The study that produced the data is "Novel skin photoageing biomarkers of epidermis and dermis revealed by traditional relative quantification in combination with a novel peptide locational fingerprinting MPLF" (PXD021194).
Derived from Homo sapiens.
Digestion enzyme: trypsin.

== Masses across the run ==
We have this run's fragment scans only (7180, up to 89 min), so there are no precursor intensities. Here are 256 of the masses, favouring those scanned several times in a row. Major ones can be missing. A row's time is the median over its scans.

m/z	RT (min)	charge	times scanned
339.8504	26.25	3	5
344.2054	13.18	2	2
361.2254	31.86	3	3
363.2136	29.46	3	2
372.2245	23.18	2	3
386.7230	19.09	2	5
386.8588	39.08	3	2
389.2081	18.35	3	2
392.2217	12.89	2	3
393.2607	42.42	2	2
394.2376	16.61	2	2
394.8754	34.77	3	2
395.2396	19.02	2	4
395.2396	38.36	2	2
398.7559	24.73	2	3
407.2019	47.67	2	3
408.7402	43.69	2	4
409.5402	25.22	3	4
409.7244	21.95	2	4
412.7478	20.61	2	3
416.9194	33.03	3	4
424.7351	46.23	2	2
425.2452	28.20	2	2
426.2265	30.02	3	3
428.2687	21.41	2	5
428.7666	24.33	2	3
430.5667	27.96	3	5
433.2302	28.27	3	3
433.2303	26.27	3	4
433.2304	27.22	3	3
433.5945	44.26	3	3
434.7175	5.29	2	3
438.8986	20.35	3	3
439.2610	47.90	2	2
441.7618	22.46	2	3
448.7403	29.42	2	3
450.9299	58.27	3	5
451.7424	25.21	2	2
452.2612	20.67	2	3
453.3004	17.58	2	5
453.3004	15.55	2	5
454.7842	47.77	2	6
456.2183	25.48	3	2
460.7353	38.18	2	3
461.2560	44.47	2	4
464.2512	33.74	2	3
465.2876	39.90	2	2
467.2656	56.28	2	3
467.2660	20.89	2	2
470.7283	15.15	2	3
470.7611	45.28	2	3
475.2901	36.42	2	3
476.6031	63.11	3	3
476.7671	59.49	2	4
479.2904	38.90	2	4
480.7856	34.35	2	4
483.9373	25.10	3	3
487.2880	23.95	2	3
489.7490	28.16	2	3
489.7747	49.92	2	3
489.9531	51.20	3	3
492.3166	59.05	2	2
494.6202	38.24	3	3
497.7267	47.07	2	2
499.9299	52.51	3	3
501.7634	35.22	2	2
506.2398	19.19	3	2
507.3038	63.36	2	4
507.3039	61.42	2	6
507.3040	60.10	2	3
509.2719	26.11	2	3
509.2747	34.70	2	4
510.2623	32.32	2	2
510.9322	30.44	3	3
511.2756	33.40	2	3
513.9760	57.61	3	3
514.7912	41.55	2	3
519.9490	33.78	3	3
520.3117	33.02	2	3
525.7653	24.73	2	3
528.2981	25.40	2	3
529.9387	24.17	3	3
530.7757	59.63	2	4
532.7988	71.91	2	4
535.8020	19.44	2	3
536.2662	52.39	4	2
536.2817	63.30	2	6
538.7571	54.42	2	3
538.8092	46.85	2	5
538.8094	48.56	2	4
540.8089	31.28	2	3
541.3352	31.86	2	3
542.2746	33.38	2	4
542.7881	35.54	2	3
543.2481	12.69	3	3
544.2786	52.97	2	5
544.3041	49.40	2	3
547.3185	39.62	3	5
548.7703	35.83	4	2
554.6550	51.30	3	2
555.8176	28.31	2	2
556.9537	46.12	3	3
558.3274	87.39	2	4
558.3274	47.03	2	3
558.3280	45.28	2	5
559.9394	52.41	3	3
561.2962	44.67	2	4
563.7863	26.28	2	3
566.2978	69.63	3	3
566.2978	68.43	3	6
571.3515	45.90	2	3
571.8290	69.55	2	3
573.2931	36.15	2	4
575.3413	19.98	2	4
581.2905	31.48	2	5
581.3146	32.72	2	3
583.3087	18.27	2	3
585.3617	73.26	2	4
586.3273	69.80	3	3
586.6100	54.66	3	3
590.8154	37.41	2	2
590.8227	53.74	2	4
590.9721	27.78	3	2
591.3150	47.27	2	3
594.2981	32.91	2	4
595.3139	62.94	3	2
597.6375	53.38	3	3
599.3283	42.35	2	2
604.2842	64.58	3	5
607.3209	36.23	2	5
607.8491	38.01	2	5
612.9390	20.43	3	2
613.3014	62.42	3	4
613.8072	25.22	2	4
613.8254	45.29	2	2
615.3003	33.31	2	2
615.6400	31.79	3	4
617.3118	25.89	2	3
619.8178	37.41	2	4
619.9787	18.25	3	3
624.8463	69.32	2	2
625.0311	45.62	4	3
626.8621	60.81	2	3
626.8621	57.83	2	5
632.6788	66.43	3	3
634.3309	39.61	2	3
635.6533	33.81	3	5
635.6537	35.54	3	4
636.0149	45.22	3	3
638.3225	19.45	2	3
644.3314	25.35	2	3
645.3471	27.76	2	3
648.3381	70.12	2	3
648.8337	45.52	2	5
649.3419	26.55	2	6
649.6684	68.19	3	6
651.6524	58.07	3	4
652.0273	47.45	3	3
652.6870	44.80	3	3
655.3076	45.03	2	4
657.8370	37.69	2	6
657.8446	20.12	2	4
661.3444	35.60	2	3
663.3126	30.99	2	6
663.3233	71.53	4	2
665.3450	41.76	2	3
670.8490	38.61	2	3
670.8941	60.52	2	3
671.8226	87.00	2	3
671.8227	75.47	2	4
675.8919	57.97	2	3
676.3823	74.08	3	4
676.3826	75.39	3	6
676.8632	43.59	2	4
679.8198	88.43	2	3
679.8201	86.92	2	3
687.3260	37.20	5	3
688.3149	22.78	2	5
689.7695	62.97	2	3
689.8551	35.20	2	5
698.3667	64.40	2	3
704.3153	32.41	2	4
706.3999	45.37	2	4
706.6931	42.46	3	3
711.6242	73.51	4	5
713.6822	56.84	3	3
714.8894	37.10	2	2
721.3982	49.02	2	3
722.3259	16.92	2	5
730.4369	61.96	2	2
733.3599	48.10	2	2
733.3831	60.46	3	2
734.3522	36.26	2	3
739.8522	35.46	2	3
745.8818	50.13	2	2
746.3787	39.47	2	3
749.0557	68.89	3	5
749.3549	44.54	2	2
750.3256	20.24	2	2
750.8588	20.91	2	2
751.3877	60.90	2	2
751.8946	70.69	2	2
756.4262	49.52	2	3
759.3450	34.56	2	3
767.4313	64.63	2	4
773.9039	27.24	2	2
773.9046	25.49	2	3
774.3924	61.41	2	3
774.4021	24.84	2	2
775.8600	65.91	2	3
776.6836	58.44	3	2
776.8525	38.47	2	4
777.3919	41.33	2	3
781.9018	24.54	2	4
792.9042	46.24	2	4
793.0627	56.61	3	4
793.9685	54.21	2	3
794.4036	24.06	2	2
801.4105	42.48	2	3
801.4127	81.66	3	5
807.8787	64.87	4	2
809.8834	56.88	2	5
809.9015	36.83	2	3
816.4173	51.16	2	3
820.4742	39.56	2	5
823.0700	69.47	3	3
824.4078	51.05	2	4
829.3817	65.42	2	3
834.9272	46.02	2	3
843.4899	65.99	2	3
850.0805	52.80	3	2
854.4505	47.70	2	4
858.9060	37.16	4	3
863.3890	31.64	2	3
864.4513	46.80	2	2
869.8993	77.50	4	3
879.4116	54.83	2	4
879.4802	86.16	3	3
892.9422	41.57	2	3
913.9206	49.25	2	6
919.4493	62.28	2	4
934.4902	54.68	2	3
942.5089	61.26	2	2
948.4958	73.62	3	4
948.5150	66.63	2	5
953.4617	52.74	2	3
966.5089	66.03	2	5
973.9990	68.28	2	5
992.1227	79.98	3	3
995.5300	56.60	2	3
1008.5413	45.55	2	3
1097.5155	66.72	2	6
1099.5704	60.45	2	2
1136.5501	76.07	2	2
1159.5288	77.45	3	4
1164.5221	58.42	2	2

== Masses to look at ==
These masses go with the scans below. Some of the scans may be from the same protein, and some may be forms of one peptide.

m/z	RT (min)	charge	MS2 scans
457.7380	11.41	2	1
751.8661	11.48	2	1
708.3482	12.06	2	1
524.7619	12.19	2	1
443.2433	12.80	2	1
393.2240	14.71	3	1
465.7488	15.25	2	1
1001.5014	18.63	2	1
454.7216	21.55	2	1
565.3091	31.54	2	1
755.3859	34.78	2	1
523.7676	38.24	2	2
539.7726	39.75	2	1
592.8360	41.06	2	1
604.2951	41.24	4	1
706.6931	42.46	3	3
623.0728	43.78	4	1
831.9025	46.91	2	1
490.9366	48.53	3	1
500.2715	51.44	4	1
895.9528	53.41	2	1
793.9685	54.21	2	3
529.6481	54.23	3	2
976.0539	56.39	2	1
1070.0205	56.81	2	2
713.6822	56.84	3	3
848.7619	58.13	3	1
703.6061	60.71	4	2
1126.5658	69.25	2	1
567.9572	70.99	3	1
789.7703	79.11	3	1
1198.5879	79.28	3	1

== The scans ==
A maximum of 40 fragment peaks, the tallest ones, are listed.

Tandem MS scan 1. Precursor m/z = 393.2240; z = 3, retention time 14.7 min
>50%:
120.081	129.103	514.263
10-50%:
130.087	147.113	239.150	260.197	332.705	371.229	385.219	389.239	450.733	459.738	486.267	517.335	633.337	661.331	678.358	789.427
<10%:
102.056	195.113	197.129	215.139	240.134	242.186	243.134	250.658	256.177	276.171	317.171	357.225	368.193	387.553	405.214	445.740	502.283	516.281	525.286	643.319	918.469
Peptide: VREEFKELK - almost certain, 99%
Peak assignments: 129.103 is y1-H2O, 514.263 is b4, 120.081 is b2-NH3^2, 130.087 is y1-NH3, 147.113 is y1, 661.331 is b5, 459.738 is b7^2, 371.229 is y3-H2O, 486.267 is a4, 260.197 is y2, 450.733 is b7-H2O^2, 633.337 is a5, 239.150 is b2-NH3, 332.705 is y5^2, 517.335 is y4, 789.427 is b6, 385.219 is b3, 389.239 is y3, 256.177 is b2, 516.281 is b8^2, 102.056 is E immonium, 357.225 is a3, 918.469 is b7, 250.658 is y4-NH3^2, 215.139 is int EL-CO, 276.171 is int FK, 643.319 is b5-H2O, 242.186 is y2-H2O, 405.214 is int EFK, 243.134 is int EL, 368.193 is b3-NH3, 387.553 is prec-NH3^3

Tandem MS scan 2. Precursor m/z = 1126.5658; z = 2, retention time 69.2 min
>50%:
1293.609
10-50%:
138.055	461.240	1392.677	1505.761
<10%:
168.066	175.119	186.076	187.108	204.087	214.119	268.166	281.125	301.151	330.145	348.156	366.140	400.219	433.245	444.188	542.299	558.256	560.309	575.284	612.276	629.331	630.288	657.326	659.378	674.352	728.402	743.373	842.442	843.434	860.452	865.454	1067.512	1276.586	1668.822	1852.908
Peptide: VSVNPSYLVPESDYTNNVVR - highly likely, 90%
Peak assignments: 1293.609 is y11, 1392.677 is y12, 1505.761 is y13, 461.240 is int PSYL, 865.454 is y7, 560.309 is int PSYLV, 348.156 is int PSY, 1852.908 is y16, 187.108 is b2, 1067.512 is y9, 842.442 is b8-H2O, 330.145 is int PSY-H2O, 268.166 is b3-H2O, 1668.822 is y14, 1276.586 is y11-NH3, 301.151 is int SVN, 400.219 is b4, 843.434 is b8-NH3, 860.452 is b8, 214.119 is int VN, 175.119 is y1

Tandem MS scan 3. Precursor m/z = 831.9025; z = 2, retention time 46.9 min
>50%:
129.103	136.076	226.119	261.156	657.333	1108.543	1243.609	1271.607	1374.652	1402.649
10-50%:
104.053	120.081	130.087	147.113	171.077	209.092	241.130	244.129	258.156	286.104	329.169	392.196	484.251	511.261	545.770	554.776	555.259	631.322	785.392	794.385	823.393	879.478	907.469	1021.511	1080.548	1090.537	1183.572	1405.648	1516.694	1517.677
Peptide: TRPEFYLNSYMNK - almost certain, 99%
Peak assignments: 129.103 is y1-H2O, 1271.607 is b10, 136.076 is Y immonium, 261.156 is y2, 1243.609 is a10, 1374.652 is a11, 1108.543 is b9, 1402.649 is b11, 907.469 is b7, 241.130 is b2-NH3, 392.196 is y3, 1021.511 is b8, 794.385 is b6, 147.113 is y1, 1090.537 is b9-H2O, 1080.548 is a9, 1516.694 is b12, 244.129 is y2-NH3, 258.156 is b2, 104.053 is M immonium, 823.393 is prec-NH3^2, 1405.648 is y11, 545.770 is b9-H2O^2, 554.776 is b9^2, 130.087 is y1-NH3, 631.322 is b5, 120.081 is F immonium, 511.261 is b8^2, 879.478 is a7, 484.251 is b4, 555.259 is y4

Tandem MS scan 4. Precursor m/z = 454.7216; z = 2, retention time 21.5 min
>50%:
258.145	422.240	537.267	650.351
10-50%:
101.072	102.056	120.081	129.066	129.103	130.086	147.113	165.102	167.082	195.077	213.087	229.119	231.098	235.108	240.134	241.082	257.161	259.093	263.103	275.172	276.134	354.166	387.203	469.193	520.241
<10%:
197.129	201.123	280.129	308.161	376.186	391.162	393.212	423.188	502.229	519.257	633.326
Peptide: EELDFQK - almost certain, 99%
Peak assignments: 537.267 is y4, 650.351 is y5, 422.240 is y3, 258.145 is y2-NH3, 120.081 is F immonium, 241.082 is b2-H2O, 147.113 is y1, 129.103 is y1-H2O, 231.098 is a2, 276.134 is int FQ, 520.241 is y4-NH3, 229.119 is int LD, 257.161 is y2-H2O, 130.086 is y1-NH3, 275.172 is y2, 102.056 is a1, 235.108 is int DF-CO, 101.072 is Q immonium, 259.093 is b2, 263.103 is int DF, 469.193 is b4-H2O, 354.166 is b3-H2O, 633.326 is y5-NH3, 201.123 is int LD-CO, 376.186 is int LDF, 391.162 is int DFQ, 519.257 is y4-H2O

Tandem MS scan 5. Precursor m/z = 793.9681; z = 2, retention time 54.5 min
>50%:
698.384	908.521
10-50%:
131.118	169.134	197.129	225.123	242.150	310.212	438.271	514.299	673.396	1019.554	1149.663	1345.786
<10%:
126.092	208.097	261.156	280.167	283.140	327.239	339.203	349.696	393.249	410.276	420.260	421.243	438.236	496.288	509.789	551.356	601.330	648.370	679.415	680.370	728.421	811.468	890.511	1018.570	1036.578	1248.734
Peptide: LQPVLQPLPSPGVGGK - almost certain, 99%
Peak assignments: 908.521 is y10, 698.384 is y8, 242.150 is b2, 197.129 is int PV, 438.271 is b4, 514.299 is y6, 1345.786 is y14, 169.134 is int PV-CO, 1019.554 is y11-NH3, 310.212 is int PVL, 1149.663 is y12, 673.396 is y14^2, 225.123 is b2-NH3, 261.156 is y3, 551.356 is b5, 1018.570 is y11-H2O, 811.468 is y9, 410.276 is a4, 1036.578 is y11, 420.260 is b4-H2O, 339.203 is b3, 679.415 is b6, 680.370 is y8-H2O, 421.243 is b4-NH3, 509.789 is y11-H2O^2, 438.236 is int PSPGV, 890.511 is y10-H2O, 601.330 is y7, 1248.734 is y13, 728.421 is y15-H2O^2, 349.696 is y8^2

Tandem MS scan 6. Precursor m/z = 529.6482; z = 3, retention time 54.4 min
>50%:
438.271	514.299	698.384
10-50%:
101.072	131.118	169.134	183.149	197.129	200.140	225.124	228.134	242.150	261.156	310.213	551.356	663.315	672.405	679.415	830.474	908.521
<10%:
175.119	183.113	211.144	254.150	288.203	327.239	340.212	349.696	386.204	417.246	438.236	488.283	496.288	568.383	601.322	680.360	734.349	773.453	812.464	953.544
Same neutral mass as scan 5, in a different charge state and at about the same time. Shared peaks include that scan's b4, b5, b6, y3, y6, y8, y8^2 and y10.
Peptide: LQPVLQPLPSPGVGGK - almost certain, 99%
Peak assignments: 698.384 is y8, 514.299 is y6, 438.271 is b4, 242.150 is b2, 679.415 is b6, 183.149 is int PL-CO, 551.356 is b5, 197.129 is int PV, 908.521 is y10, 310.213 is int PVL, 169.134 is int PV-CO, 101.072 is Q immonium, 261.156 is y3, 225.124 is b2-NH3, 254.150 is int PGV, 349.696 is y8^2, 417.246 is y5, 438.236 is int PSPGV, 211.144 is int PL

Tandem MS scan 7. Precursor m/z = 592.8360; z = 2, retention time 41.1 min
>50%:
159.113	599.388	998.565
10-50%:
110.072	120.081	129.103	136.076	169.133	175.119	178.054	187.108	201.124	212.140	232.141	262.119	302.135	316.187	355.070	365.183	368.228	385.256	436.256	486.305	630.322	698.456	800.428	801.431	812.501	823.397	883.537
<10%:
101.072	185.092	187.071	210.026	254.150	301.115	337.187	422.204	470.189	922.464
Peptide: SVDANVLTPIR - almost certain, 99%
Peak assignments: 159.113 is a2, 599.388 is y5, 998.565 is y9, 812.501 is y7, 187.108 is b2, 486.305 is y4, 883.537 is y8, 698.456 is y6, 385.256 is y3, 302.135 is b3, 175.119 is y1, 368.228 is y3-NH3, 301.115 is int DAN, 470.189 is b5-NH3, 187.071 is int DA

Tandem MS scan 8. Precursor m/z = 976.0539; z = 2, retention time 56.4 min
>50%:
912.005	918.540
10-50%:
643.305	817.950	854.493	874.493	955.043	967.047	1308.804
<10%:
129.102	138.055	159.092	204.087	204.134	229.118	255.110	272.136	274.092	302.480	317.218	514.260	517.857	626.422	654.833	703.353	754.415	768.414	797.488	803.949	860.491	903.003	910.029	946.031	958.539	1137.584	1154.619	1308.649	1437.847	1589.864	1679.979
Peptide: DRIEEIRLEGNPIVLGK - almost certain, 99%
Peak assignments: 918.540 is y16^2, 967.047 is prec-H2O^2, 817.950 is b14^2, 874.493 is b15^2, 643.305 is b5, 1308.804 is y12, 1308.649 is b11-NH3, 903.003 is b16^2, 910.029 is y16-NH3^2, 1437.847 is y13, 768.414 is b13^2, 204.134 is y2, 514.260 is b4, 1154.619 is b9, 1679.979 is y15, 317.218 is y3, 129.102 is y1-H2O, 626.422 is y6, 703.353 is b12-NH3^2, 255.110 is b2-NH3, 654.833 is b11-NH3^2, 272.136 is b2, 797.488 is y8, 1137.584 is b9-NH3

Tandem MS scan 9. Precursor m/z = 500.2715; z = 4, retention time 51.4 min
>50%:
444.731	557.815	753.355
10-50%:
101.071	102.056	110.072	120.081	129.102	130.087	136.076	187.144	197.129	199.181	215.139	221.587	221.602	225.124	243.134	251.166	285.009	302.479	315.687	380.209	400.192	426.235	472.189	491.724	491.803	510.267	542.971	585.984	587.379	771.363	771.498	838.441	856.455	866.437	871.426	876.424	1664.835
Peptide: ELERENLLLEEELRGR - almost certain, 99%
Peak assignments: 557.815 is y9^2, 444.731 is y7^2, 753.355 is b6-H2O, 215.139 is a2, 866.437 is b7-H2O, 585.984 is y14^3, 380.209 is y6^2, 102.056 is a1, 251.166 is y4^2, 315.687 is y5^2, 771.363 is b6, 542.971 is y13^3, 510.267 is b4-H2O, 225.124 is b2-H2O, 400.192 is int REN, 130.087 is y3^3, 243.134 is b2, 871.426 is y7-NH3

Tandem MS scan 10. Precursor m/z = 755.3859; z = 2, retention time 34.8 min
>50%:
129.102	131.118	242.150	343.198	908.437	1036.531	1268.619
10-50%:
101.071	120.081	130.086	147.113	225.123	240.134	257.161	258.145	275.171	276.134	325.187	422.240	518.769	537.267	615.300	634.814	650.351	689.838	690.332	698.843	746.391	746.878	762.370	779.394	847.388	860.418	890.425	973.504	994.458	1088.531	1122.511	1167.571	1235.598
Compared with scan 4, this peptide measures about 601.33 Da heavier. Shared peaks include scan 4's y1, y2, y3, y4 and y5. Moved by the same mass: scan 4's b2 to 860.418 (b7 here).
Peptide: LQTMKEELDFQK - almost certain, 99%
Peak assignments: 242.150 is b2, 1268.619 is y10, 129.102 is y1-H2O, 908.437 is y7, 1036.531 is y8, 343.198 is b3, 422.240 is y3, 147.113 is y1, 120.081 is F immonium, 1167.571 is y9, 258.145 is y2-NH3, 225.123 is b2-NH3, 1088.531 is b9, 130.086 is y1-NH3, 634.814 is y10^2, 779.394 is y6, 690.332 is y11-NH3^2, 325.187 is b3-H2O, 537.267 is y4, 650.351 is y5, 101.071 is Q immonium, 275.171 is y2, 890.425 is y7-H2O, 257.161 is y2-H2O, 276.134 is int FQ, 762.370 is y6-NH3, 689.838 is y11-H2O^2, 698.843 is y11^2, 860.418 is b7, 518.769 is y8^2, 746.878 is prec-NH3^2, 973.504 is b8, 1235.598 is b10

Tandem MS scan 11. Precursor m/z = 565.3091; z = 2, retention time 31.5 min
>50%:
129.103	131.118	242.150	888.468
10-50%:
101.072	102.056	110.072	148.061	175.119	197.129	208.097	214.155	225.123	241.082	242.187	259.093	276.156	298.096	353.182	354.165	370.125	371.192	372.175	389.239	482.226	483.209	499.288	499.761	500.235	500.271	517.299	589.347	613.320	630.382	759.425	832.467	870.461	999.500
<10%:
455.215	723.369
Peptide: LQEELRWR - almost certain, 98%
Peak assignments: 242.150 is b2, 888.468 is y6, 225.123 is b2-NH3, 500.235 is b4, 999.500 is y7-NH3, 371.192 is b3, 500.271 is y3-NH3, 499.761 is y7-H2O^2, 759.425 is y5, 613.320 is b5, 517.299 is y3, 630.382 is y4, 259.093 is int EE, 870.461 is y6-H2O, 482.226 is b4-H2O, 483.209 is b4-NH3, 214.155 is a2, 354.165 is b3-NH3, 499.288 is y3-H2O, 101.072 is Q immonium, 353.182 is b3-H2O, 241.082 is int EE-H2O, 102.056 is E immonium, 175.119 is y1, 372.175 is int EEL

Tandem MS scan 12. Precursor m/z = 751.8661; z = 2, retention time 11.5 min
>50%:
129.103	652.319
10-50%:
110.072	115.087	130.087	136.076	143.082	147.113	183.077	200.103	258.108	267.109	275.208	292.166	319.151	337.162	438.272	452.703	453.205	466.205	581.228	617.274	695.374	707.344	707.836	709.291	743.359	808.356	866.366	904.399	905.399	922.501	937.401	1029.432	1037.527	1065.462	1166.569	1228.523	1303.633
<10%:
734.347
Peptide: AQHEDQVEQYKK - almost certain, 99%
Peak assignments: 652.319 is y10^2, 129.103 is y1-H2O, 1166.569 is y9, 110.072 is H immonium, 1037.527 is y8, 1303.633 is y10, 337.162 is b3, 1065.462 is b9, 147.113 is y1, 808.356 is b7, 292.166 is int YK, 937.401 is b8, 275.208 is y2, 709.291 is b6, 136.076 is Y immonium, 267.109 is int HE, 183.077 is b2-NH3, 695.374 is y5, 319.151 is b3-H2O, 922.501 is y7, 200.103 is b2, 707.344 is y11-H2O^2, 581.228 is b5, 438.272 is y3, 258.108 is int EQ, 130.087 is y1-NH3, 466.205 is b4, 743.359 is prec-NH3^2, 1228.523 is b10, 707.836 is y11-NH3^2

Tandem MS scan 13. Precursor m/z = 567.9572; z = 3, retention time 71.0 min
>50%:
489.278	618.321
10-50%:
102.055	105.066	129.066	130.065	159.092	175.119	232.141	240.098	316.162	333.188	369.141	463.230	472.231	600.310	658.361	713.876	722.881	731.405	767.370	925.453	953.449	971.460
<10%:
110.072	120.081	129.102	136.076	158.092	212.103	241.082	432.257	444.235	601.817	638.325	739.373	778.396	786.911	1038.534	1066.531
Peptide: EQELREWIEGVTGR - almost certain, 99%
Peak assignments: 618.321 is y6, 489.278 is y5, 159.092 is W immonium, 722.881 is y12^2, 953.449 is b7-H2O, 767.370 is b6-H2O, 240.098 is b2-H2O, 658.361 is y11^2, 102.055 is a1, 333.188 is y3, 600.310 is y6-H2O, 731.405 is y7, 971.460 is b7, 232.141 is y2, 472.231 is int REW, 369.141 is b3-H2O, 713.876 is y12-H2O^2, 175.119 is y1, 316.162 is y3-NH3, 1066.531 is b8-H2O, 638.325 is b5-H2O, 432.257 is y4, 601.817 is y10^2, 158.092 is y1-NH3, 241.082 is b2-NH3, 778.396 is y13-NH3^2, 786.911 is y13^2

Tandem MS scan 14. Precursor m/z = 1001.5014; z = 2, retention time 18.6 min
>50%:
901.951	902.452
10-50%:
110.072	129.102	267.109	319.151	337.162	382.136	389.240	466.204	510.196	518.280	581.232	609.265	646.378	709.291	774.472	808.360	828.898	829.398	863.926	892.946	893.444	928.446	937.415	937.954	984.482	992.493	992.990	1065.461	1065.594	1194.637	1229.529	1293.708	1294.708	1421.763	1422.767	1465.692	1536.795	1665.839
Against scan 12, the neutral mass is about 499.27 Da heavier. Shared peaks include that scan's b3, b4, b5, b6, b7 and b9. Shifted by that mass: that scan's y1 to 646.378 (y5 here), y2 to 774.472 (y6 here), y5 to 1194.637 (y9 here), y7 to 1421.763 (y11 here), y8 to 1536.795 (y12 here).
Peptide: AQHEDQVEQYKKELEK - almost certain, 99%
Peak assignments: 902.452 is y14^2 M+1, 901.951 is y14^2, 928.446 is b15^2, 337.162 is b3, 581.232 is b5, 646.378 is y5, 1536.795 is y12, 110.072 is H immonium, 992.990 is prec-NH3^2, 1194.637 is y9, 808.360 is b7, 518.280 is y4, 267.109 is int HE, 466.204 is b4, 709.291 is b6, 893.444 is y14-NH3^2, 992.493 is prec-H2O^2, 389.240 is y3, 774.472 is y6, 1065.594 is y8, 129.102 is y1-H2O, 1065.461 is b9, 863.926 is b14^2, 892.946 is y14-H2O^2, 319.151 is b3-H2O, 382.136 is int HED, 1665.839 is y13, 1422.767 is y11 M+1, 1421.763 is y11, 1294.708 is y10 M+1, 510.196 is int QHED, 1293.708 is y10

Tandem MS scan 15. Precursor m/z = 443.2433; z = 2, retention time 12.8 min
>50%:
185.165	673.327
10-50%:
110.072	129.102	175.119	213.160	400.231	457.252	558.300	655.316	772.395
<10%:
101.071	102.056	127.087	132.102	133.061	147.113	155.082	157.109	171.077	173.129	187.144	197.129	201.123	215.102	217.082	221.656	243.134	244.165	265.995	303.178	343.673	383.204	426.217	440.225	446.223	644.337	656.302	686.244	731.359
Peptide: LVDTGPGAR - almost certain, 99%
Peak assignments: 673.327 is y7, 185.165 is a2, 558.300 is y6, 213.160 is b2, 772.395 is y8, 457.252 is y5, 400.231 is y4, 175.119 is y1, 655.316 is y7-H2O, 383.204 is y4-NH3, 155.082 is int GP, 127.087 is int GP-CO, 656.302 is y7-NH3, 440.225 is y5-NH3, 215.102 is int VD, 303.178 is y3, 217.082 is int DT, 157.109 is y1-H2O

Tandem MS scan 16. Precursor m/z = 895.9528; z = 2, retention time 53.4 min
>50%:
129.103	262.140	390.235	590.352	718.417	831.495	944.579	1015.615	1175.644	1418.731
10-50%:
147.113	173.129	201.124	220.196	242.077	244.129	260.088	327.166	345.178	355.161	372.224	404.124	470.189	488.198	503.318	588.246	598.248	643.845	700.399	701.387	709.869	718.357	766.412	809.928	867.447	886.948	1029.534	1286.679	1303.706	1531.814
Peptide: GDSIDQC(cam)ALIQSIKDK - almost certain, 99%
Peak assignments: 1418.731 is y12, 1175.644 is y10, 831.495 is y7, 1015.615 is y9, 390.235 is y3, 590.352 is y5, 944.579 is y8, 129.103 is y1-H2O, 718.417 is y6, 262.140 is y2, 260.088 is b3, 809.928 is y14^2, 1303.706 is y11, 1286.679 is y11-NH3, 503.318 is y4, 242.077 is b3-H2O, 709.869 is y12^2, 355.161 is b4-H2O, 701.387 is y6-NH3, 147.113 is y1, 488.198 is b5, 643.845 is y11-NH3^2, 173.129 is int SI-CO, 201.124 is int SI, 886.948 is prec-H2O^2, 700.399 is y6-H2O, 470.189 is b5-H2O, 766.412 is y13^2, 372.224 is y3-H2O, 244.129 is y2-H2O, 867.447 is y15^2, 404.124 is int DQC(cam), 598.248 is b6-H2O, 1531.814 is y13

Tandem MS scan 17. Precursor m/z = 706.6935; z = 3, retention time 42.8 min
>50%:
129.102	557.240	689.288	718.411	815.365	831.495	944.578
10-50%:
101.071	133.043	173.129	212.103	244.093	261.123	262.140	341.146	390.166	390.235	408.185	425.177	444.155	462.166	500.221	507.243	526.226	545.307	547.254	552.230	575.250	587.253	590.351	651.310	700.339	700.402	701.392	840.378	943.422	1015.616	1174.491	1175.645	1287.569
Compared with scan 16, this peptide measures about 327.17 Da heavier. Recurring here: that scan's y2, y3, y5, y6, y7, y8, y9 and y10. Moved by the same mass: scan 16's b3 to 587.253 (b6 here), b5 to 815.365 (b8 here).
Peptide: GNRGDSIDQC(cam)ALIQSIKDK - almost certain, 99%
Peak assignments: 831.495 is y7, 129.102 is y1-H2O, 815.365 is b8, 944.578 is y8, 718.411 is y6, 500.221 is b5, 1015.616 is y9, 943.422 is b9, 590.351 is y5, 390.235 is y3, 133.043 is C(cam) immonium, 700.339 is b7, 244.093 is int DQ, 1174.491 is b11, 262.140 is y2, 587.253 is b6, 1175.645 is y10, 101.071 is Q immonium, 1287.569 is b12, 700.402 is y6-H2O, 552.230 is b10^2, 408.185 is b8^2

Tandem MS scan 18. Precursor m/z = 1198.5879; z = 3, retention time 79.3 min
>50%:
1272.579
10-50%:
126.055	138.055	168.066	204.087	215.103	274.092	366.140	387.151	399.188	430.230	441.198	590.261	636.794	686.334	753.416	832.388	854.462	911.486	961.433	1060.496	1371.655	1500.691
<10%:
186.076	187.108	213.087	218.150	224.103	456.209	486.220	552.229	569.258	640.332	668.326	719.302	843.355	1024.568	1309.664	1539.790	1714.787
Peptide: GDVDVSLPKLEGDLTGPSVDVEVPDVELEC(cam)PDAK - almost certain, 99%
Peak assignments: 1272.579 is y11, 590.261 is y5, 430.230 is y4, 387.151 is b4, 399.188 is int PSVD, 1500.691 is y13, 1371.655 is y12, 961.433 is y8, 911.486 is b9, 832.388 is y7, 1060.496 is y9, 636.794 is y11^2, 686.334 is b7, 441.198 is int EVPD, 215.103 is int DV, 486.220 is b5, 719.302 is y6, 668.326 is b7-H2O, 1539.790 is b15, 213.087 is int PD, 1714.787 is y15, 640.332 is int PKLEGD, 187.108 is int VS, 218.150 is y2, 1024.568 is b10

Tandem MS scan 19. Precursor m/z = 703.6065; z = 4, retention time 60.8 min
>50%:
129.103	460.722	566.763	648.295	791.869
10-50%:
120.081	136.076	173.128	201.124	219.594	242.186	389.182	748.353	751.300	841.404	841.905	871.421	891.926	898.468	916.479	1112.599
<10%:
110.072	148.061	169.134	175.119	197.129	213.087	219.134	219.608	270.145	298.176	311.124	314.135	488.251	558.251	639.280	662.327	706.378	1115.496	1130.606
Peptide: LKPDTPYTITVSSLYPDGEGGRMTGR - highly likely, 90%
Peak assignments: 791.869 is y15^2, 648.295 is y12^2, 566.763 is y11^2, 460.722 is y9^2, 748.353 is y14^2, 136.076 is Y immonium, 891.926 is y17^2, 841.905 is y16^2 M+1, 841.404 is y16^2, 173.128 is int TV-CO, 242.186 is b2, 201.124 is int TV, 898.468 is b8-H2O, 916.479 is b8, 1112.599 is b10-H2O, 314.135 is int PDT, 1115.496 is y11-NH3, 558.251 is y11-NH3^2, 1130.606 is b10, 213.087 is int PD, 175.119 is y1

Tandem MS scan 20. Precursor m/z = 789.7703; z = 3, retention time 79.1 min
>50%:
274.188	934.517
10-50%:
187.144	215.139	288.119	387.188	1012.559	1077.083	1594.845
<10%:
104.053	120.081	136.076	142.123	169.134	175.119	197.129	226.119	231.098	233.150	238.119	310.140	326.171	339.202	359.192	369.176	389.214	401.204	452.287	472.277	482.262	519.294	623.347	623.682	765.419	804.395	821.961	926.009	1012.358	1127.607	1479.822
Peptide: ITEGVPQLLIVLTADRSGDDVR - almost certain, 99%
Peak assignments: 934.517 is y17^2, 274.188 is y2, 215.139 is b2, 187.144 is a2, 1077.083 is y20^2, 288.119 is int TEG, 1012.559 is y19^2, 387.188 is int TEGV, 197.129 is b2-H2O, 401.204 is b4, 389.214 is y3, 226.119 is int PQ, 175.119 is y1, 339.202 is int PQL, 821.961 is y15^2, 231.098 is int TE, 1127.607 is y21^2, 804.395 is y7, 926.009 is y17-NH3^2, 765.419 is y14^2, 326.171 is b3-H2O, 482.262 is b5-H2O, 452.287 is int PQLL

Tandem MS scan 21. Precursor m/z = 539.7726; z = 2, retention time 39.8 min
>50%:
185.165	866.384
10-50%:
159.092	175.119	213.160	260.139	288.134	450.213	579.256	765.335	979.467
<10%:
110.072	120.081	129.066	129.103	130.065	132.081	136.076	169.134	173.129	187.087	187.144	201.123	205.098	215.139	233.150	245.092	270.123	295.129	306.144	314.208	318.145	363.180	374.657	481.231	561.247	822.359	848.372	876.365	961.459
Peptide: VLTWESGMR - almost certain, 99%
Peak assignments: 866.384 is y7, 185.165 is a2, 579.256 is y5, 765.335 is y6, 213.160 is b2, 450.213 is y4, 260.139 is int TW-CO, 288.134 is int TW, 979.467 is y8, 159.092 is W immonium, 175.119 is y1, 314.208 is b3, 363.180 is y3, 215.139 is int LT, 187.144 is int LT-CO, 481.231 is y8-H2O^2, 561.247 is y5-H2O, 270.123 is int TW-H2O, 848.372 is y7-H2O, 961.459 is y8-H2O, 374.657 is y6-NH3^2

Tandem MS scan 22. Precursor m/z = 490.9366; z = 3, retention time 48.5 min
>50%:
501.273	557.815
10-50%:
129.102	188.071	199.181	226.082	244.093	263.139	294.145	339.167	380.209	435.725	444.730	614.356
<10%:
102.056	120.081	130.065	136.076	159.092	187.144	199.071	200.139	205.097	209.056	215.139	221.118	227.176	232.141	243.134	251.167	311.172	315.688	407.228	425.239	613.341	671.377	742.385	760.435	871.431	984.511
Compared with scan 9, this peptide measures about 527.27 Da lighter. The peaks in common include that scan's y4^2, y5^2, y6^2, y7^2 and y9^2. Moved by the same mass: scan 9's b6 to 244.093 (b2 here).
Peptide: ENLLLEEELRGR - almost certain, 99%
Peak assignments: 501.273 is y8^2, 557.815 is y9^2, 444.730 is y7^2, 614.356 is y10^2, 226.082 is b2-H2O, 380.209 is y6^2, 339.167 is b3-H2O, 244.093 is b2, 199.181 is int LL-CO, 435.725 is y7-H2O^2, 871.431 is y7-NH3, 251.167 is y4^2, 102.056 is a1, 315.688 is y5^2, 742.385 is y6-NH3, 227.176 is int LL, 215.139 is int LE-CO, 232.141 is y2, 243.134 is int LE, 671.377 is y11^2, 613.341 is y5-NH3, 984.511 is y8-NH3

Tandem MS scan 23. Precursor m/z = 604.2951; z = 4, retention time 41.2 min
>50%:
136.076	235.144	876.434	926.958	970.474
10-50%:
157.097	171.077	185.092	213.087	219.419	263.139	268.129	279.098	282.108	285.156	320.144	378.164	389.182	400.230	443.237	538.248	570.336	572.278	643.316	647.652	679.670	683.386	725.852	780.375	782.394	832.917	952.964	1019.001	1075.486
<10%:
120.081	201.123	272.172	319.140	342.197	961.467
Peptide: VYDPSTSTLNVRWDHAEGNPR - almost certain, 99%
Peak assignments: 136.076 is Y immonium, 235.144 is a2, 970.474 is y17^2, 926.958 is y16^2, 876.434 is y15^2, 185.092 is int PS, 679.670 is y18^3, 832.917 is y14^2, 780.375 is y7, 782.394 is y13^2, 725.852 is y12^2, 263.139 is b2, 213.087 is int DP, 443.237 is y4, 572.278 is y5, 279.098 is int YD, 378.164 is b3, 157.097 is int PS-CO, 643.316 is y6, 1019.001 is y18^2, 961.467 is y17-H2O^2, 272.172 is y2

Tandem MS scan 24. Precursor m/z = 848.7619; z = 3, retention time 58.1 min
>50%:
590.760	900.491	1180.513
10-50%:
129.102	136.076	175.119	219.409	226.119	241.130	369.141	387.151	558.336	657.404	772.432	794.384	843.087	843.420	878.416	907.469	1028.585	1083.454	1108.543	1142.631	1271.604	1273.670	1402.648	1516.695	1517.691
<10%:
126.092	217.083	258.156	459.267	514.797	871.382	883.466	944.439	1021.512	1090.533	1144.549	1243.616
Relative to scan 3, the neutral mass is about 881.47 Da heavier. Shared peaks include that scan's b2, b6, b7, b8, b9, b10, b11 and b12. Shifted by that mass: scan 3's y1 to 1028.585 (y9 here), y2 to 1142.631 (y10 here), y3 to 1273.670 (y11 here).
Peptide: TRPEFYLNSYMNKQDVVNAVR - almost certain, 99%
Peak assignments: 900.491 is y8, 843.420 is prec-NH3^3 M+1, 772.432 is y7, 136.076 is Y immonium, 1142.631 is y10, 843.087 is prec-NH3^3, 1271.604 is b10, 1108.543 is b9, 657.404 is y6, 1028.585 is y9, 907.469 is b7, 175.119 is y1, 794.384 is b6, 558.336 is y5, 241.130 is b2-NH3, 1402.648 is b11, 1273.670 is y11, 1517.691 is b12 M+1, 878.416 is b14-NH3^2, 1516.695 is b12, 1021.512 is b8, 883.466 is y8-NH3, 459.267 is y4, 258.156 is b2, 1090.533 is b9-H2O, 514.797 is y9^2, 944.439 is b15^2, 1243.616 is a10

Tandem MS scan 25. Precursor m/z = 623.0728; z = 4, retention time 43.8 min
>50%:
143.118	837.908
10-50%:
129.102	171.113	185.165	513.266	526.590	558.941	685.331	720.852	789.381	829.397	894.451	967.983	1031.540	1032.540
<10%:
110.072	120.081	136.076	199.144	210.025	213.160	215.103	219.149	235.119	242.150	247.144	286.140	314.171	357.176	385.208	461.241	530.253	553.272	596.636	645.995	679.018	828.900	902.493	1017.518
Peptide: GLADVVFLPHATQDNAHRAEATR - almost certain, 99%
Peak assignments: 837.908 is y15^2, 143.118 is a2, 558.941 is y15^3, 720.852 is y13^2, 171.113 is b2, 967.983 is y17^2, 526.590 is y14^3, 685.331 is y12^2, 894.451 is y16^2, 789.381 is y14^2, 829.397 is y15-NH3^2, 513.266 is y9^2, 286.140 is int ADV, 314.171 is int DVV, 235.119 is int PH, 247.144 is int VF, 120.081 is F immonium, 1017.518 is y18^2, 242.150 is b3, 828.900 is y15-H2O^2, 385.208 is int ADVV, 215.103 is int DV, 219.149 is int VF-CO, 199.144 is int VV, 357.176 is b4, 110.072 is H immonium, 596.636 is y16^3, 461.241 is int DVVF, 530.253 is y5-NH3

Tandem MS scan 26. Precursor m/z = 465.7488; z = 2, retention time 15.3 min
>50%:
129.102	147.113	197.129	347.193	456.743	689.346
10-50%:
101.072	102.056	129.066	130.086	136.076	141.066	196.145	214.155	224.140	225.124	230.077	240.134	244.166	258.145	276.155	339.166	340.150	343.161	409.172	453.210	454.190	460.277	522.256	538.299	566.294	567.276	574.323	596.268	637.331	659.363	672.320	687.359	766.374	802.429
Peptide: QLDNIAEK - almost certain, 99%
Peak assignments: 147.113 is y1, 456.743 is prec-H2O^2, 347.193 is y3, 689.346 is y6, 129.102 is y1-H2O, 130.086 is y1-NH3, 258.145 is y2-H2O, 566.294 is b5-H2O, 453.210 is b4-H2O, 225.124 is b2-NH3, 276.155 is y2, 637.331 is b6-H2O, 230.077 is int DN, 214.155 is a2, 460.277 is y4, 574.323 is y5, 672.320 is y6-NH3, 343.161 is int LDN, 101.072 is a1, 766.374 is b7-H2O, 802.429 is y7, 102.056 is E immonium, 567.276 is b5-NH3, 454.190 is b4-NH3, 339.166 is b3-H2O, 224.140 is b2-H2O, 340.150 is b3-NH3

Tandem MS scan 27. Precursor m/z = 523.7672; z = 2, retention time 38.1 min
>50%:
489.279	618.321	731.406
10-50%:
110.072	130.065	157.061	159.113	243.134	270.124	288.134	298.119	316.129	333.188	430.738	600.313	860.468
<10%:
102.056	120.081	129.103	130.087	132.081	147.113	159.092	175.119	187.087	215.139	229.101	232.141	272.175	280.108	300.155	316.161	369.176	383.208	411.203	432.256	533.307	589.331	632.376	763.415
Compared with scan 13, the neutral mass is about 655.33 Da lighter. The peaks in common include that scan's y1, y2, y3, y4, y5, y6 and y7. Moved by the same mass: scan 13's b7 to 316.129 (b2 here).
Peptide: EWIEGVTGR - almost certain, 99%
Peak assignments: 618.321 is y6, 489.279 is y5, 731.406 is y7, 288.134 is a2, 298.119 is b2-H2O, 316.129 is b2, 333.188 is y3, 600.313 is y6-H2O, 243.134 is int IE, 175.119 is y1, 232.141 is y2, 432.256 is y4, 215.139 is int IE-CO, 316.161 is y3-NH3, 411.203 is b3-H2O, 159.092 is W immonium, 300.155 is int IEG, 102.056 is a1

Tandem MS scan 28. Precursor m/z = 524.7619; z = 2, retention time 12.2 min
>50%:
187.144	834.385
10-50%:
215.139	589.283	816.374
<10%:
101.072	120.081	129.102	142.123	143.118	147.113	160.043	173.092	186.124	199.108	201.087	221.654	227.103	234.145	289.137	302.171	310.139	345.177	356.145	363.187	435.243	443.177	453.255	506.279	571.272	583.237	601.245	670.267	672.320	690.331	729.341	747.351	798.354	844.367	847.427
Peptide: TLSGTPEESK - almost certain, 99%
Peak assignments: 187.144 is a2, 834.385 is y8, 589.283 is y5, 215.139 is b2, 816.374 is y8-H2O, 356.145 is int PEE, 129.102 is y1-H2O, 747.351 is y7, 363.187 is y3, 234.145 is y2, 227.103 is int PE, 690.331 is y6, 345.177 is y3-H2O, 443.177 is int PEES, 571.272 is y5-H2O, 729.341 is y7-H2O, 147.113 is y1, 302.171 is b3, 672.320 is y6-H2O, 199.108 is int TP

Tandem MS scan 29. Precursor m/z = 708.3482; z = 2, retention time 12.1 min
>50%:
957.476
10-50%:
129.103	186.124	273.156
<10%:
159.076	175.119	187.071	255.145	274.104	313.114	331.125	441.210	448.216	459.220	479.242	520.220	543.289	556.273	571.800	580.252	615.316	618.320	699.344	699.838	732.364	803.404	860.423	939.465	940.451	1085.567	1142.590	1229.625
Peptide: GESGKPGANGLSGER - almost certain, 99%
Peak assignments: 957.476 is y10, 186.124 is int GK, 273.156 is int SGK, 187.071 is b2, 860.423 is y9, 479.242 is y10^2, 615.316 is y13^2, 940.451 is y10-NH3, 313.114 is b4-H2O, 175.119 is y1, 543.289 is y11^2, 618.320 is y6, 441.210 is b5-H2O, 732.364 is y7, 939.465 is y10-H2O, 459.220 is b5, 255.145 is int SGK-H2O, 331.125 is b4, 699.838 is prec-NH3^2, 803.404 is y8, 699.344 is prec-H2O^2, 274.104 is b3, 448.216 is y4, 159.076 is a2, 571.800 is y12^2, 556.273 is b6, 1085.567 is y11, 1142.590 is y12, 1229.625 is y13

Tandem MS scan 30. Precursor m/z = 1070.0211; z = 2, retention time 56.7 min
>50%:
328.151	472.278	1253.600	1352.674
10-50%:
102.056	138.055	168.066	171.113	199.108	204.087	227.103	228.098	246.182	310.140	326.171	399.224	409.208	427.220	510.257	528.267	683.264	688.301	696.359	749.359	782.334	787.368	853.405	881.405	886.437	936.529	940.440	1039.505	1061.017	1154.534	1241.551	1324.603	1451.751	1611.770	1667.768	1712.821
Peptide: TPEVTC(cam)VVVDVSHEDPEVK - almost certain, 99%
Peak assignments: 472.278 is y4, 1352.674 is y12, 328.151 is b3, 1253.600 is y11, 1154.534 is y10, 427.220 is b4, 1712.821 is y15, 940.440 is y8, 326.171 is int PEV, 199.108 is b2, 227.103 is int PE, 1039.505 is y9, 1611.770 is y14, 246.182 is y2, 1667.768 is b15, 886.437 is b8, 399.224 is a4, 787.368 is b7, 1451.751 is y13, 510.257 is b5-H2O, 853.405 is y7, 171.113 is a2, 409.208 is b4-H2O, 1061.017 is prec-H2O^2, 528.267 is b5, 310.140 is b3-H2O, 688.301 is b6, 102.056 is E immonium

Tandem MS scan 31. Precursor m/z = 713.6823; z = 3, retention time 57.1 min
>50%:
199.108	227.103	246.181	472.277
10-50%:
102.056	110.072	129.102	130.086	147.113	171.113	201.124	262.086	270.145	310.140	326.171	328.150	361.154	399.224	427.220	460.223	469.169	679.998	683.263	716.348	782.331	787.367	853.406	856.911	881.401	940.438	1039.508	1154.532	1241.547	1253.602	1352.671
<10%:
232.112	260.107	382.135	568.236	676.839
Same neutral mass as scan 30, in a different charge state and at about the same time. Recurring here: scan 30's y2, y4, y7, y8, y9, y10, y11 and y12.
Peptide: TPEVTC(cam)VVVDVSHEDPEVK - almost certain, 99%
Peak assignments: 472.277 is y4, 227.103 is int PE, 246.181 is y2, 199.108 is b2, 328.150 is b3, 171.113 is a2, 1154.532 is y10, 147.113 is y1, 326.171 is int PEV, 940.438 is y8, 1253.602 is y11, 361.154 is int VTC(cam), 129.102 is y1-H2O, 427.220 is b4, 1352.671 is y12, 262.086 is int TC(cam), 853.406 is y7, 130.086 is y1-NH3, 460.223 is int VTC(cam)V, 102.056 is E immonium, 399.224 is a4, 679.998 is y18^3, 469.169 is int SHED, 787.367 is b7, 1039.508 is y9, 201.124 is int VT, 856.911 is y15^2, 310.140 is b3-H2O, 110.072 is H immonium, 716.348 is y6, 260.107 is int C(cam)V, 676.839 is y12^2, 232.112 is int C(cam)V-CO, 382.135 is int HED

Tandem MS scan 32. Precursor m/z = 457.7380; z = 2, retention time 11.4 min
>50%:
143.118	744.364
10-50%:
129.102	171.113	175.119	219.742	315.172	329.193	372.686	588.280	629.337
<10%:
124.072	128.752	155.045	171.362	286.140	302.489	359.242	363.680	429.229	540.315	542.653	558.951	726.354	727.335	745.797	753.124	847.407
Peptide: GLDGDKGPR - almost certain, 99%
Peak assignments: 143.118 is a2, 744.364 is y7, 629.337 is y6, 315.172 is y6^2, 171.113 is b2, 372.686 is y7^2, 329.193 is y3, 175.119 is y1, 726.354 is y7-H2O, 727.335 is y7-NH3, 363.680 is y7-H2O^2, 286.140 is b3, 429.229 is y8^2

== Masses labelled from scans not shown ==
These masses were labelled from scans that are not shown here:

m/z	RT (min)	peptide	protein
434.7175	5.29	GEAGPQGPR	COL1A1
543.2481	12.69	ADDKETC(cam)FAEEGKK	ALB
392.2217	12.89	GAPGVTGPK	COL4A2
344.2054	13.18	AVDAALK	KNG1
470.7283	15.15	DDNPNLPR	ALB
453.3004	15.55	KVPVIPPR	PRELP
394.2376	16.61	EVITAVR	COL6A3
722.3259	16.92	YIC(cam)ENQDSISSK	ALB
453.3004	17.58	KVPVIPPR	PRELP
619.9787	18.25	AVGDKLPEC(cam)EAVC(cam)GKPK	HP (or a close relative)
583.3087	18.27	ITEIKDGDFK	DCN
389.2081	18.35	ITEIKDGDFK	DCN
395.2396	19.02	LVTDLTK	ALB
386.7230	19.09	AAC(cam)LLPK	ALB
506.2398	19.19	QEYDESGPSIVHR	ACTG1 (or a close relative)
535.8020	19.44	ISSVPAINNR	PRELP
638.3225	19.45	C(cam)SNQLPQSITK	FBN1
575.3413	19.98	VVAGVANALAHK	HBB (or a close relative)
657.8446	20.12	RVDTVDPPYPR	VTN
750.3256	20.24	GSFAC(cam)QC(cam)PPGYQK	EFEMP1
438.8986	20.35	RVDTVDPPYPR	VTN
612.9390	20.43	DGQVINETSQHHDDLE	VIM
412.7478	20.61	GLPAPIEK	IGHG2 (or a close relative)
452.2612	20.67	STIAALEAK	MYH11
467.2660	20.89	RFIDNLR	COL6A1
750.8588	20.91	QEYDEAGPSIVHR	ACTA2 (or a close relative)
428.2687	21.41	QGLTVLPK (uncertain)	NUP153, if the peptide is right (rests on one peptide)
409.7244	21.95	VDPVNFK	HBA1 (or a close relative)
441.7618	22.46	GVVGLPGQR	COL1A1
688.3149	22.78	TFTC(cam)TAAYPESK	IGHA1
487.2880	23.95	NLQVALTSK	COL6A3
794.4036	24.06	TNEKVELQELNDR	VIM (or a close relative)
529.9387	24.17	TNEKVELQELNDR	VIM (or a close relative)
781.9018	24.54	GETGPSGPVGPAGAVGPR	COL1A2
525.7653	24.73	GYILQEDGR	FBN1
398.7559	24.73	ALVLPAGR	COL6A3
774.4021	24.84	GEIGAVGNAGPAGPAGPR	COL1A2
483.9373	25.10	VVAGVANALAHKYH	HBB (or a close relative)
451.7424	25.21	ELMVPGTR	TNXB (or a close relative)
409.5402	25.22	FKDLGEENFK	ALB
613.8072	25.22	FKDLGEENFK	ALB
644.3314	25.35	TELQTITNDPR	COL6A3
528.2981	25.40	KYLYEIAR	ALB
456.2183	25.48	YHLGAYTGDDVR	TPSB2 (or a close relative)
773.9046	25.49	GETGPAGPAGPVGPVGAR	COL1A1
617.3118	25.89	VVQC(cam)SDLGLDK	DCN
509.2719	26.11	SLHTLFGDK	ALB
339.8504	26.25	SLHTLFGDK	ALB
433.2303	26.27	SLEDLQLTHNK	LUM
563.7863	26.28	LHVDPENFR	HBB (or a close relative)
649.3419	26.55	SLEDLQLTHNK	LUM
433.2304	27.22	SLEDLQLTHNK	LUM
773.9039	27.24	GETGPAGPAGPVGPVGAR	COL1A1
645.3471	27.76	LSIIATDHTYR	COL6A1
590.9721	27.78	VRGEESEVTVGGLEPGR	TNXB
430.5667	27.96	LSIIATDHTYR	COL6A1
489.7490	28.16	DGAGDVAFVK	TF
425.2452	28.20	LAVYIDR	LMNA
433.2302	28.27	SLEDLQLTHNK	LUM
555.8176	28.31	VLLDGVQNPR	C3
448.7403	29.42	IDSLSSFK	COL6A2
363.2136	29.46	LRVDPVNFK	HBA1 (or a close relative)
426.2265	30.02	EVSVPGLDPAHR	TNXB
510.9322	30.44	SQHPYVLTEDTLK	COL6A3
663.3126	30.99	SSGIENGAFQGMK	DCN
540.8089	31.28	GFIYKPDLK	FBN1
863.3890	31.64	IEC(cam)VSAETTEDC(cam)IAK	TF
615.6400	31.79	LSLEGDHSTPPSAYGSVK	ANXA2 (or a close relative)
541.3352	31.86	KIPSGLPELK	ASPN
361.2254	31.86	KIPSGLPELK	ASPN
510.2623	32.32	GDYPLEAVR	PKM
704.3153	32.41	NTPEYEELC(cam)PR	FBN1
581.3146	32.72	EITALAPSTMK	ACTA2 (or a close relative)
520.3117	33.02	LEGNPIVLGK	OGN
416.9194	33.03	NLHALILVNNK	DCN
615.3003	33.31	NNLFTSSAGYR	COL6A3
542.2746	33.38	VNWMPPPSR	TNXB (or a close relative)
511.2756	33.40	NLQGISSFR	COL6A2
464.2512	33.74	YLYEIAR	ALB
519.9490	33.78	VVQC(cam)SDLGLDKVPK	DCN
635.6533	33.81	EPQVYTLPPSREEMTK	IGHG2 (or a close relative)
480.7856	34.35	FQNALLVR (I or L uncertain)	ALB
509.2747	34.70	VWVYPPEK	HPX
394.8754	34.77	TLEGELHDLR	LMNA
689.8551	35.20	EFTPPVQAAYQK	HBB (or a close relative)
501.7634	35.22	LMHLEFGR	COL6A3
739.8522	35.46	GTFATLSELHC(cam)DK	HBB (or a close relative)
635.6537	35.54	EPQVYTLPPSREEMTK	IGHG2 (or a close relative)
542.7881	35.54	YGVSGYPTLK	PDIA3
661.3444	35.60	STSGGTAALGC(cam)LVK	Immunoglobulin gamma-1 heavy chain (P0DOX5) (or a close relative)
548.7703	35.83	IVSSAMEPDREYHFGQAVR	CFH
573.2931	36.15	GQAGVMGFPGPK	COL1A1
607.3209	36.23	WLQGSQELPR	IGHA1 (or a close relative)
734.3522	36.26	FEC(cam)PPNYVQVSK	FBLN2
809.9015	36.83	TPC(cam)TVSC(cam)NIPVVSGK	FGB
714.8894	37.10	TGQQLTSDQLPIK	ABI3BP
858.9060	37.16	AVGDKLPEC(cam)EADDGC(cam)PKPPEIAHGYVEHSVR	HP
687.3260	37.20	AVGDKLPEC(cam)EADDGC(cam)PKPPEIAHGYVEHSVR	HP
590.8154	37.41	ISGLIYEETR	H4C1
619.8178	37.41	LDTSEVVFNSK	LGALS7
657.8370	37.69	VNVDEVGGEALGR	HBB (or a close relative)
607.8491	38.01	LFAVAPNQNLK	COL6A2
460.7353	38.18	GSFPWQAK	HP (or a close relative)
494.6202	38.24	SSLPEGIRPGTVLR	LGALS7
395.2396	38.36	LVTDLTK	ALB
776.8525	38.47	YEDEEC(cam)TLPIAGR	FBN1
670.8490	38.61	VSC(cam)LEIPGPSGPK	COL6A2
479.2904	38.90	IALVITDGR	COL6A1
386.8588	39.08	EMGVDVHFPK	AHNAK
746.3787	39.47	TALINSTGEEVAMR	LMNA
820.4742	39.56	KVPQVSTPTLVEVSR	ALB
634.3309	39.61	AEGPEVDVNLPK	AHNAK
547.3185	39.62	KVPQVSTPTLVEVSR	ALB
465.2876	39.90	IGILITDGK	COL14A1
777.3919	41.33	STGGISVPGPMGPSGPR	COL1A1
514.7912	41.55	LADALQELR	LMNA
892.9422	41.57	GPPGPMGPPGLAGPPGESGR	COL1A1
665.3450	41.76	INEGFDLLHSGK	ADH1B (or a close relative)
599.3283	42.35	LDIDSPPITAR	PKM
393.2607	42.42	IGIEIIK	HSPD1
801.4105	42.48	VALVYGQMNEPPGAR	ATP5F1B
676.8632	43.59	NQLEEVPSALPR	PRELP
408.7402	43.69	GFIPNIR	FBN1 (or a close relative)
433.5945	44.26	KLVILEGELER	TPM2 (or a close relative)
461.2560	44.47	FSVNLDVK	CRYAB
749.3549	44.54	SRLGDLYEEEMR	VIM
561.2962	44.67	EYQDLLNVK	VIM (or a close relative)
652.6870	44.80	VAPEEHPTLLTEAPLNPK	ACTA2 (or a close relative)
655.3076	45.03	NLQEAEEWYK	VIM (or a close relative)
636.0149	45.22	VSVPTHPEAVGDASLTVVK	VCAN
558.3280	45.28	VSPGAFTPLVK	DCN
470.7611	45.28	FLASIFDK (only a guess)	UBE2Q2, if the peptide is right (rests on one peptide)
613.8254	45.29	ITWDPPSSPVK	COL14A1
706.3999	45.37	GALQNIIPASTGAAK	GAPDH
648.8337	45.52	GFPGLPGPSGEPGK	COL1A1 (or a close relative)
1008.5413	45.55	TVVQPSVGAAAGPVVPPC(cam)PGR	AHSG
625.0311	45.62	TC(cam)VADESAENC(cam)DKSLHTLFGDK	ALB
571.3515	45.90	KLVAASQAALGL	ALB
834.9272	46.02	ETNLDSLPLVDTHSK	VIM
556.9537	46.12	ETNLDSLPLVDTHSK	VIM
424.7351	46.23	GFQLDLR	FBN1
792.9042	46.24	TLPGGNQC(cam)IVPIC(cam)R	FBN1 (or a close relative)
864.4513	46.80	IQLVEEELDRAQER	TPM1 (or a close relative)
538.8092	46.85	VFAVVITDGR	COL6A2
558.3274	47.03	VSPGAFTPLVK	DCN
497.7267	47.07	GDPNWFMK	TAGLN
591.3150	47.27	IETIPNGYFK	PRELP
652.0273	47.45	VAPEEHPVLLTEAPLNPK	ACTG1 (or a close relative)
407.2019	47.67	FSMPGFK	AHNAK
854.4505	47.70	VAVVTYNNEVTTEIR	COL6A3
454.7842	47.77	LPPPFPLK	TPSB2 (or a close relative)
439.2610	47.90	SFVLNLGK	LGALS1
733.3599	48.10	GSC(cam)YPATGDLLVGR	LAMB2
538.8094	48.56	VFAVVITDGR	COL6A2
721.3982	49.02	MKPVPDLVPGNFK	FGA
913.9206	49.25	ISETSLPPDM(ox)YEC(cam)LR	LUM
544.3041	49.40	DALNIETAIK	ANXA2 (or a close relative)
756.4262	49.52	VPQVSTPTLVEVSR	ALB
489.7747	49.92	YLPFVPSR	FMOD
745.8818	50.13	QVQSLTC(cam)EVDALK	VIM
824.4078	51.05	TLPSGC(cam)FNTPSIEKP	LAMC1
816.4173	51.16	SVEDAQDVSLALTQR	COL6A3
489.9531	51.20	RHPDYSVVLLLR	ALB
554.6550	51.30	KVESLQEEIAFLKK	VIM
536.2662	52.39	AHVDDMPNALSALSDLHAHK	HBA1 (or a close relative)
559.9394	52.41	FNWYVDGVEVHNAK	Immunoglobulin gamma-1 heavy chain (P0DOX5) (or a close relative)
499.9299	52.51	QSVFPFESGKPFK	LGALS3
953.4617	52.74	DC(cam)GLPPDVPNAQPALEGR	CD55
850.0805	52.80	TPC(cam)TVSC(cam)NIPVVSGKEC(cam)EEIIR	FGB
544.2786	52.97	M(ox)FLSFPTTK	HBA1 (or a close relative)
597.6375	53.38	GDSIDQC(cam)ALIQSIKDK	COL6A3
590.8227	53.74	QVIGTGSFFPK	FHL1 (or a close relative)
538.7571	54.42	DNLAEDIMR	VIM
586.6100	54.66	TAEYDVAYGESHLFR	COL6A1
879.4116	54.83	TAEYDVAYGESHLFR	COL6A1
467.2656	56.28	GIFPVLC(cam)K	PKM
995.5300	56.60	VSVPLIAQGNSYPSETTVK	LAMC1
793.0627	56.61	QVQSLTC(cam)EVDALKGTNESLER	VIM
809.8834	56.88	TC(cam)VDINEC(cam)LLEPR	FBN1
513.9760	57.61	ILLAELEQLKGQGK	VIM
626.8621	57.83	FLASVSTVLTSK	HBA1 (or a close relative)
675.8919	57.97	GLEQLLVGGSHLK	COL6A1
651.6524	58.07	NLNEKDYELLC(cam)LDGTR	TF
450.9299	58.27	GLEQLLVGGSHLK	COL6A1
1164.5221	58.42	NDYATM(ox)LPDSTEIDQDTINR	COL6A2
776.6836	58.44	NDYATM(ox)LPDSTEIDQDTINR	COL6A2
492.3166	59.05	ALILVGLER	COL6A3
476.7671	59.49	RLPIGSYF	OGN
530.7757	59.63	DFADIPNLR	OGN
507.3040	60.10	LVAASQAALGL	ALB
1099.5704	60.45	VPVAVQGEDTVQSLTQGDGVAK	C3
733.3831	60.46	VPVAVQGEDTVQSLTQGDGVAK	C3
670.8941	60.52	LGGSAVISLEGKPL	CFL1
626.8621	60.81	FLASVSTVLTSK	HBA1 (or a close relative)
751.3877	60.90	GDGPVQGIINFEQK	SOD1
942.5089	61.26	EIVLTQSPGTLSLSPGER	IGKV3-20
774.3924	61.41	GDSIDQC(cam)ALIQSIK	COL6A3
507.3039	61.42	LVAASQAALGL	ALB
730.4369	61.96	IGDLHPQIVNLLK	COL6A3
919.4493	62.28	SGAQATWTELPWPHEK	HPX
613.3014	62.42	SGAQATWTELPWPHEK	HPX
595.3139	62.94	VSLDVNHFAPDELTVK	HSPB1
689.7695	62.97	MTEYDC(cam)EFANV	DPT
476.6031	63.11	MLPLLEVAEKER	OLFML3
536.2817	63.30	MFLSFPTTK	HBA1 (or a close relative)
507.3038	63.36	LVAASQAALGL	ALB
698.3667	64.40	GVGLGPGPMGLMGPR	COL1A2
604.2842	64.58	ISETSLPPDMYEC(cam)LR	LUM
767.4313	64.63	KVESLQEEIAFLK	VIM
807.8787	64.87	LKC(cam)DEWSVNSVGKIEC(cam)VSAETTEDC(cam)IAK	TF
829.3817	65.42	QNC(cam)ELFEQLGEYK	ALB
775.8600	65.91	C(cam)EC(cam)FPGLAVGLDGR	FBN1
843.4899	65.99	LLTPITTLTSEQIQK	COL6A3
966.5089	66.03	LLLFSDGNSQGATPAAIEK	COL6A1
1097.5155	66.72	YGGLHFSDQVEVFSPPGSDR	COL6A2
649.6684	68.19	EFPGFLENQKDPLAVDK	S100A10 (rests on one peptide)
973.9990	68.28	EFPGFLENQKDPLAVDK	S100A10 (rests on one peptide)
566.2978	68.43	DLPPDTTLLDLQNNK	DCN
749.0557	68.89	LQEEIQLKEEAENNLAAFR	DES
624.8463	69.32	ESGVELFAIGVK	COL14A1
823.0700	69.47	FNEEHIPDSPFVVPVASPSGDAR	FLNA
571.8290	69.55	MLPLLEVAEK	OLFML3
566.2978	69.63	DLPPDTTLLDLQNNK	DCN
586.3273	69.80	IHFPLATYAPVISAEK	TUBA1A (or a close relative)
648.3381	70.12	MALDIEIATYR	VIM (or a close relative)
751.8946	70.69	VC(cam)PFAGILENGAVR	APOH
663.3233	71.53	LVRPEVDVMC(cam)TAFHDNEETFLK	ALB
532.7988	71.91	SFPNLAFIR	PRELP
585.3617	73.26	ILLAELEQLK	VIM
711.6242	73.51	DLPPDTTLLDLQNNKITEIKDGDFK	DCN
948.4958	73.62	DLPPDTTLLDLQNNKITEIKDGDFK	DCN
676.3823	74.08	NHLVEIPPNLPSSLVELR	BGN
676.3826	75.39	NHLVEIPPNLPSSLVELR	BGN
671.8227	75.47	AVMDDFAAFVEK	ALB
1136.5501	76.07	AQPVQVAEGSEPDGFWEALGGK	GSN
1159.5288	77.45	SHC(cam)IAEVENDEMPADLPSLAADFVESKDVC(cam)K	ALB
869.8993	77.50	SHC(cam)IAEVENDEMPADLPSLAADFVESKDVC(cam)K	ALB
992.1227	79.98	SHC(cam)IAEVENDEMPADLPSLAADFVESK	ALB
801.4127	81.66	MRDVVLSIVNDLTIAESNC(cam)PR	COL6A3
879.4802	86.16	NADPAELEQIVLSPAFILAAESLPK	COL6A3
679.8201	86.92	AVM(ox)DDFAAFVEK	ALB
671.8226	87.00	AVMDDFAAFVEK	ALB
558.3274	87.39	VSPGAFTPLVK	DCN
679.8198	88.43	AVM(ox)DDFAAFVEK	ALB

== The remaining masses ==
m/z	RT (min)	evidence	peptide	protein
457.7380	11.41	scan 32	GLDGDKGPR	COL7A1
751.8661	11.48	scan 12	AQHEDQVEQYKK	LMNA
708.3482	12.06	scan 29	GESGKPGANGLSGER	COL3A1
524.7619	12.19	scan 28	TLSGTPEESK	a variant or close relative of COL6A3
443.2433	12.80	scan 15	LVDTGPGAR	COL7A1
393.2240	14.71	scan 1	VREEFKELK	LMNA
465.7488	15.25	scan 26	QLDNIAEK	COL6A3
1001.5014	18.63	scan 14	AQHEDQVEQYKKELEK	LMNA
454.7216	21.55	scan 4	EELDFQK	LMNA
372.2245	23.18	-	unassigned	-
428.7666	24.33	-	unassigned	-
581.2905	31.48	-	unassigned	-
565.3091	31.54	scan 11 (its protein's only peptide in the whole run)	LQEELRWR	BTN2A1 (or a close relative) (rests on one peptide)
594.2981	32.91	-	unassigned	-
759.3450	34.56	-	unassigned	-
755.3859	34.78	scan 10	LQTMKEELDFQK	LMNA
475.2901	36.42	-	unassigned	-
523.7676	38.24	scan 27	EWIEGVTGR	CNN1
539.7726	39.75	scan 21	VLTWESGMR	COL12A1
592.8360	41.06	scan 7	SVDANVLTPIR	PODN
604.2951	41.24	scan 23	VYDPSTSTLNVRWDHAEGNPR	COL12A1
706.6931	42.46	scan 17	GNRGDSIDQC(cam)ALIQSIKDK	COL6A3
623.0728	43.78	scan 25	GLADVVFLPHATQDNAHRAEATR	COL7A1
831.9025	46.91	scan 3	TRPEFYLNSYMNK	COL6A3
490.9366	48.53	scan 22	ENLLLEEELRGR	SYNM
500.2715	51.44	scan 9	ELERENLLLEEELRGR	SYNM
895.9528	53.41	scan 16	GDSIDQC(cam)ALIQSIKDK	COL6A3
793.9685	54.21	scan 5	LQPVLQPLPSPGVGGK	COL6A3
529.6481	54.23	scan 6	LQPVLQPLPSPGVGGK	COL6A3
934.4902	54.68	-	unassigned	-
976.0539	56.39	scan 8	DRIEEIRLEGNPIVLGK	OGN
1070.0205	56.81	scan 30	TPEVTC(cam)VVVDVSHEDPEVK	Immunoglobulin gamma-1 heavy chain (P0DOX5) (or a close relative)
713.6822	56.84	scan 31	TPEVTC(cam)VVVDVSHEDPEVK	Immunoglobulin gamma-1 heavy chain (P0DOX5) (or a close relative)
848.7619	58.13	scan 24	TRPEFYLNSYMNKQDVVNAVR	COL6A3
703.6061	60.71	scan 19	LKPDTPYTITVSSLYPDGEGGRMTGR	COL12A1
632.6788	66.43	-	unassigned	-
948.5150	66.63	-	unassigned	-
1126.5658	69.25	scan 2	VSVNPSYLVPESDYTNNVVR	LOX
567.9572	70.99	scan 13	EQELREWIEGVTGR	CNN1
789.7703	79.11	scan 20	ITEGVPQLLIVLTADRSGDDVR	COL6A3
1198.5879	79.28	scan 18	GDVDVSLPKLEGDLTGPSVDVEVPDVELEC(cam)PDAK	AHNAK

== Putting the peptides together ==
- Scans 1, 4, 10, 12 and 14: 5 peptides of Prelamin-A/C (LMNA, P02545). These scans cover residues 109-117, 197-208 and 250-265 of its 664 residues.
- Scans 3, 5, 6, 16, 17, 20, 24, 26 and 28: 8 peptides of Collagen alpha-3(VI) chain (COL6A3, P12111) or of its close relatives.
- Scans 9 and 22: 2 peptides of Synemin (SYNM, O15061). These scans cover residues 31-46 of its 1565 residues.
- Scans 13 and 27: 2 peptides of Calponin-1 (CNN1, P51911). These scans cover residues 31-44 of its 297 residues.
- Scans 15, 25 and 32: 3 peptides of Collagen alpha-1(VII) chain (COL7A1, Q02388). These scans cover residues 1051-1073, 1708-1716 and 2545-2553 of its 2944 residues.
- Scans 19, 21 and 23: 3 peptides of Collagen alpha-1(XII) chain (COL12A1, Q99715). These scans cover residues 1813-1838, 1852-1872 and 2414-2422 of its 3063 residues.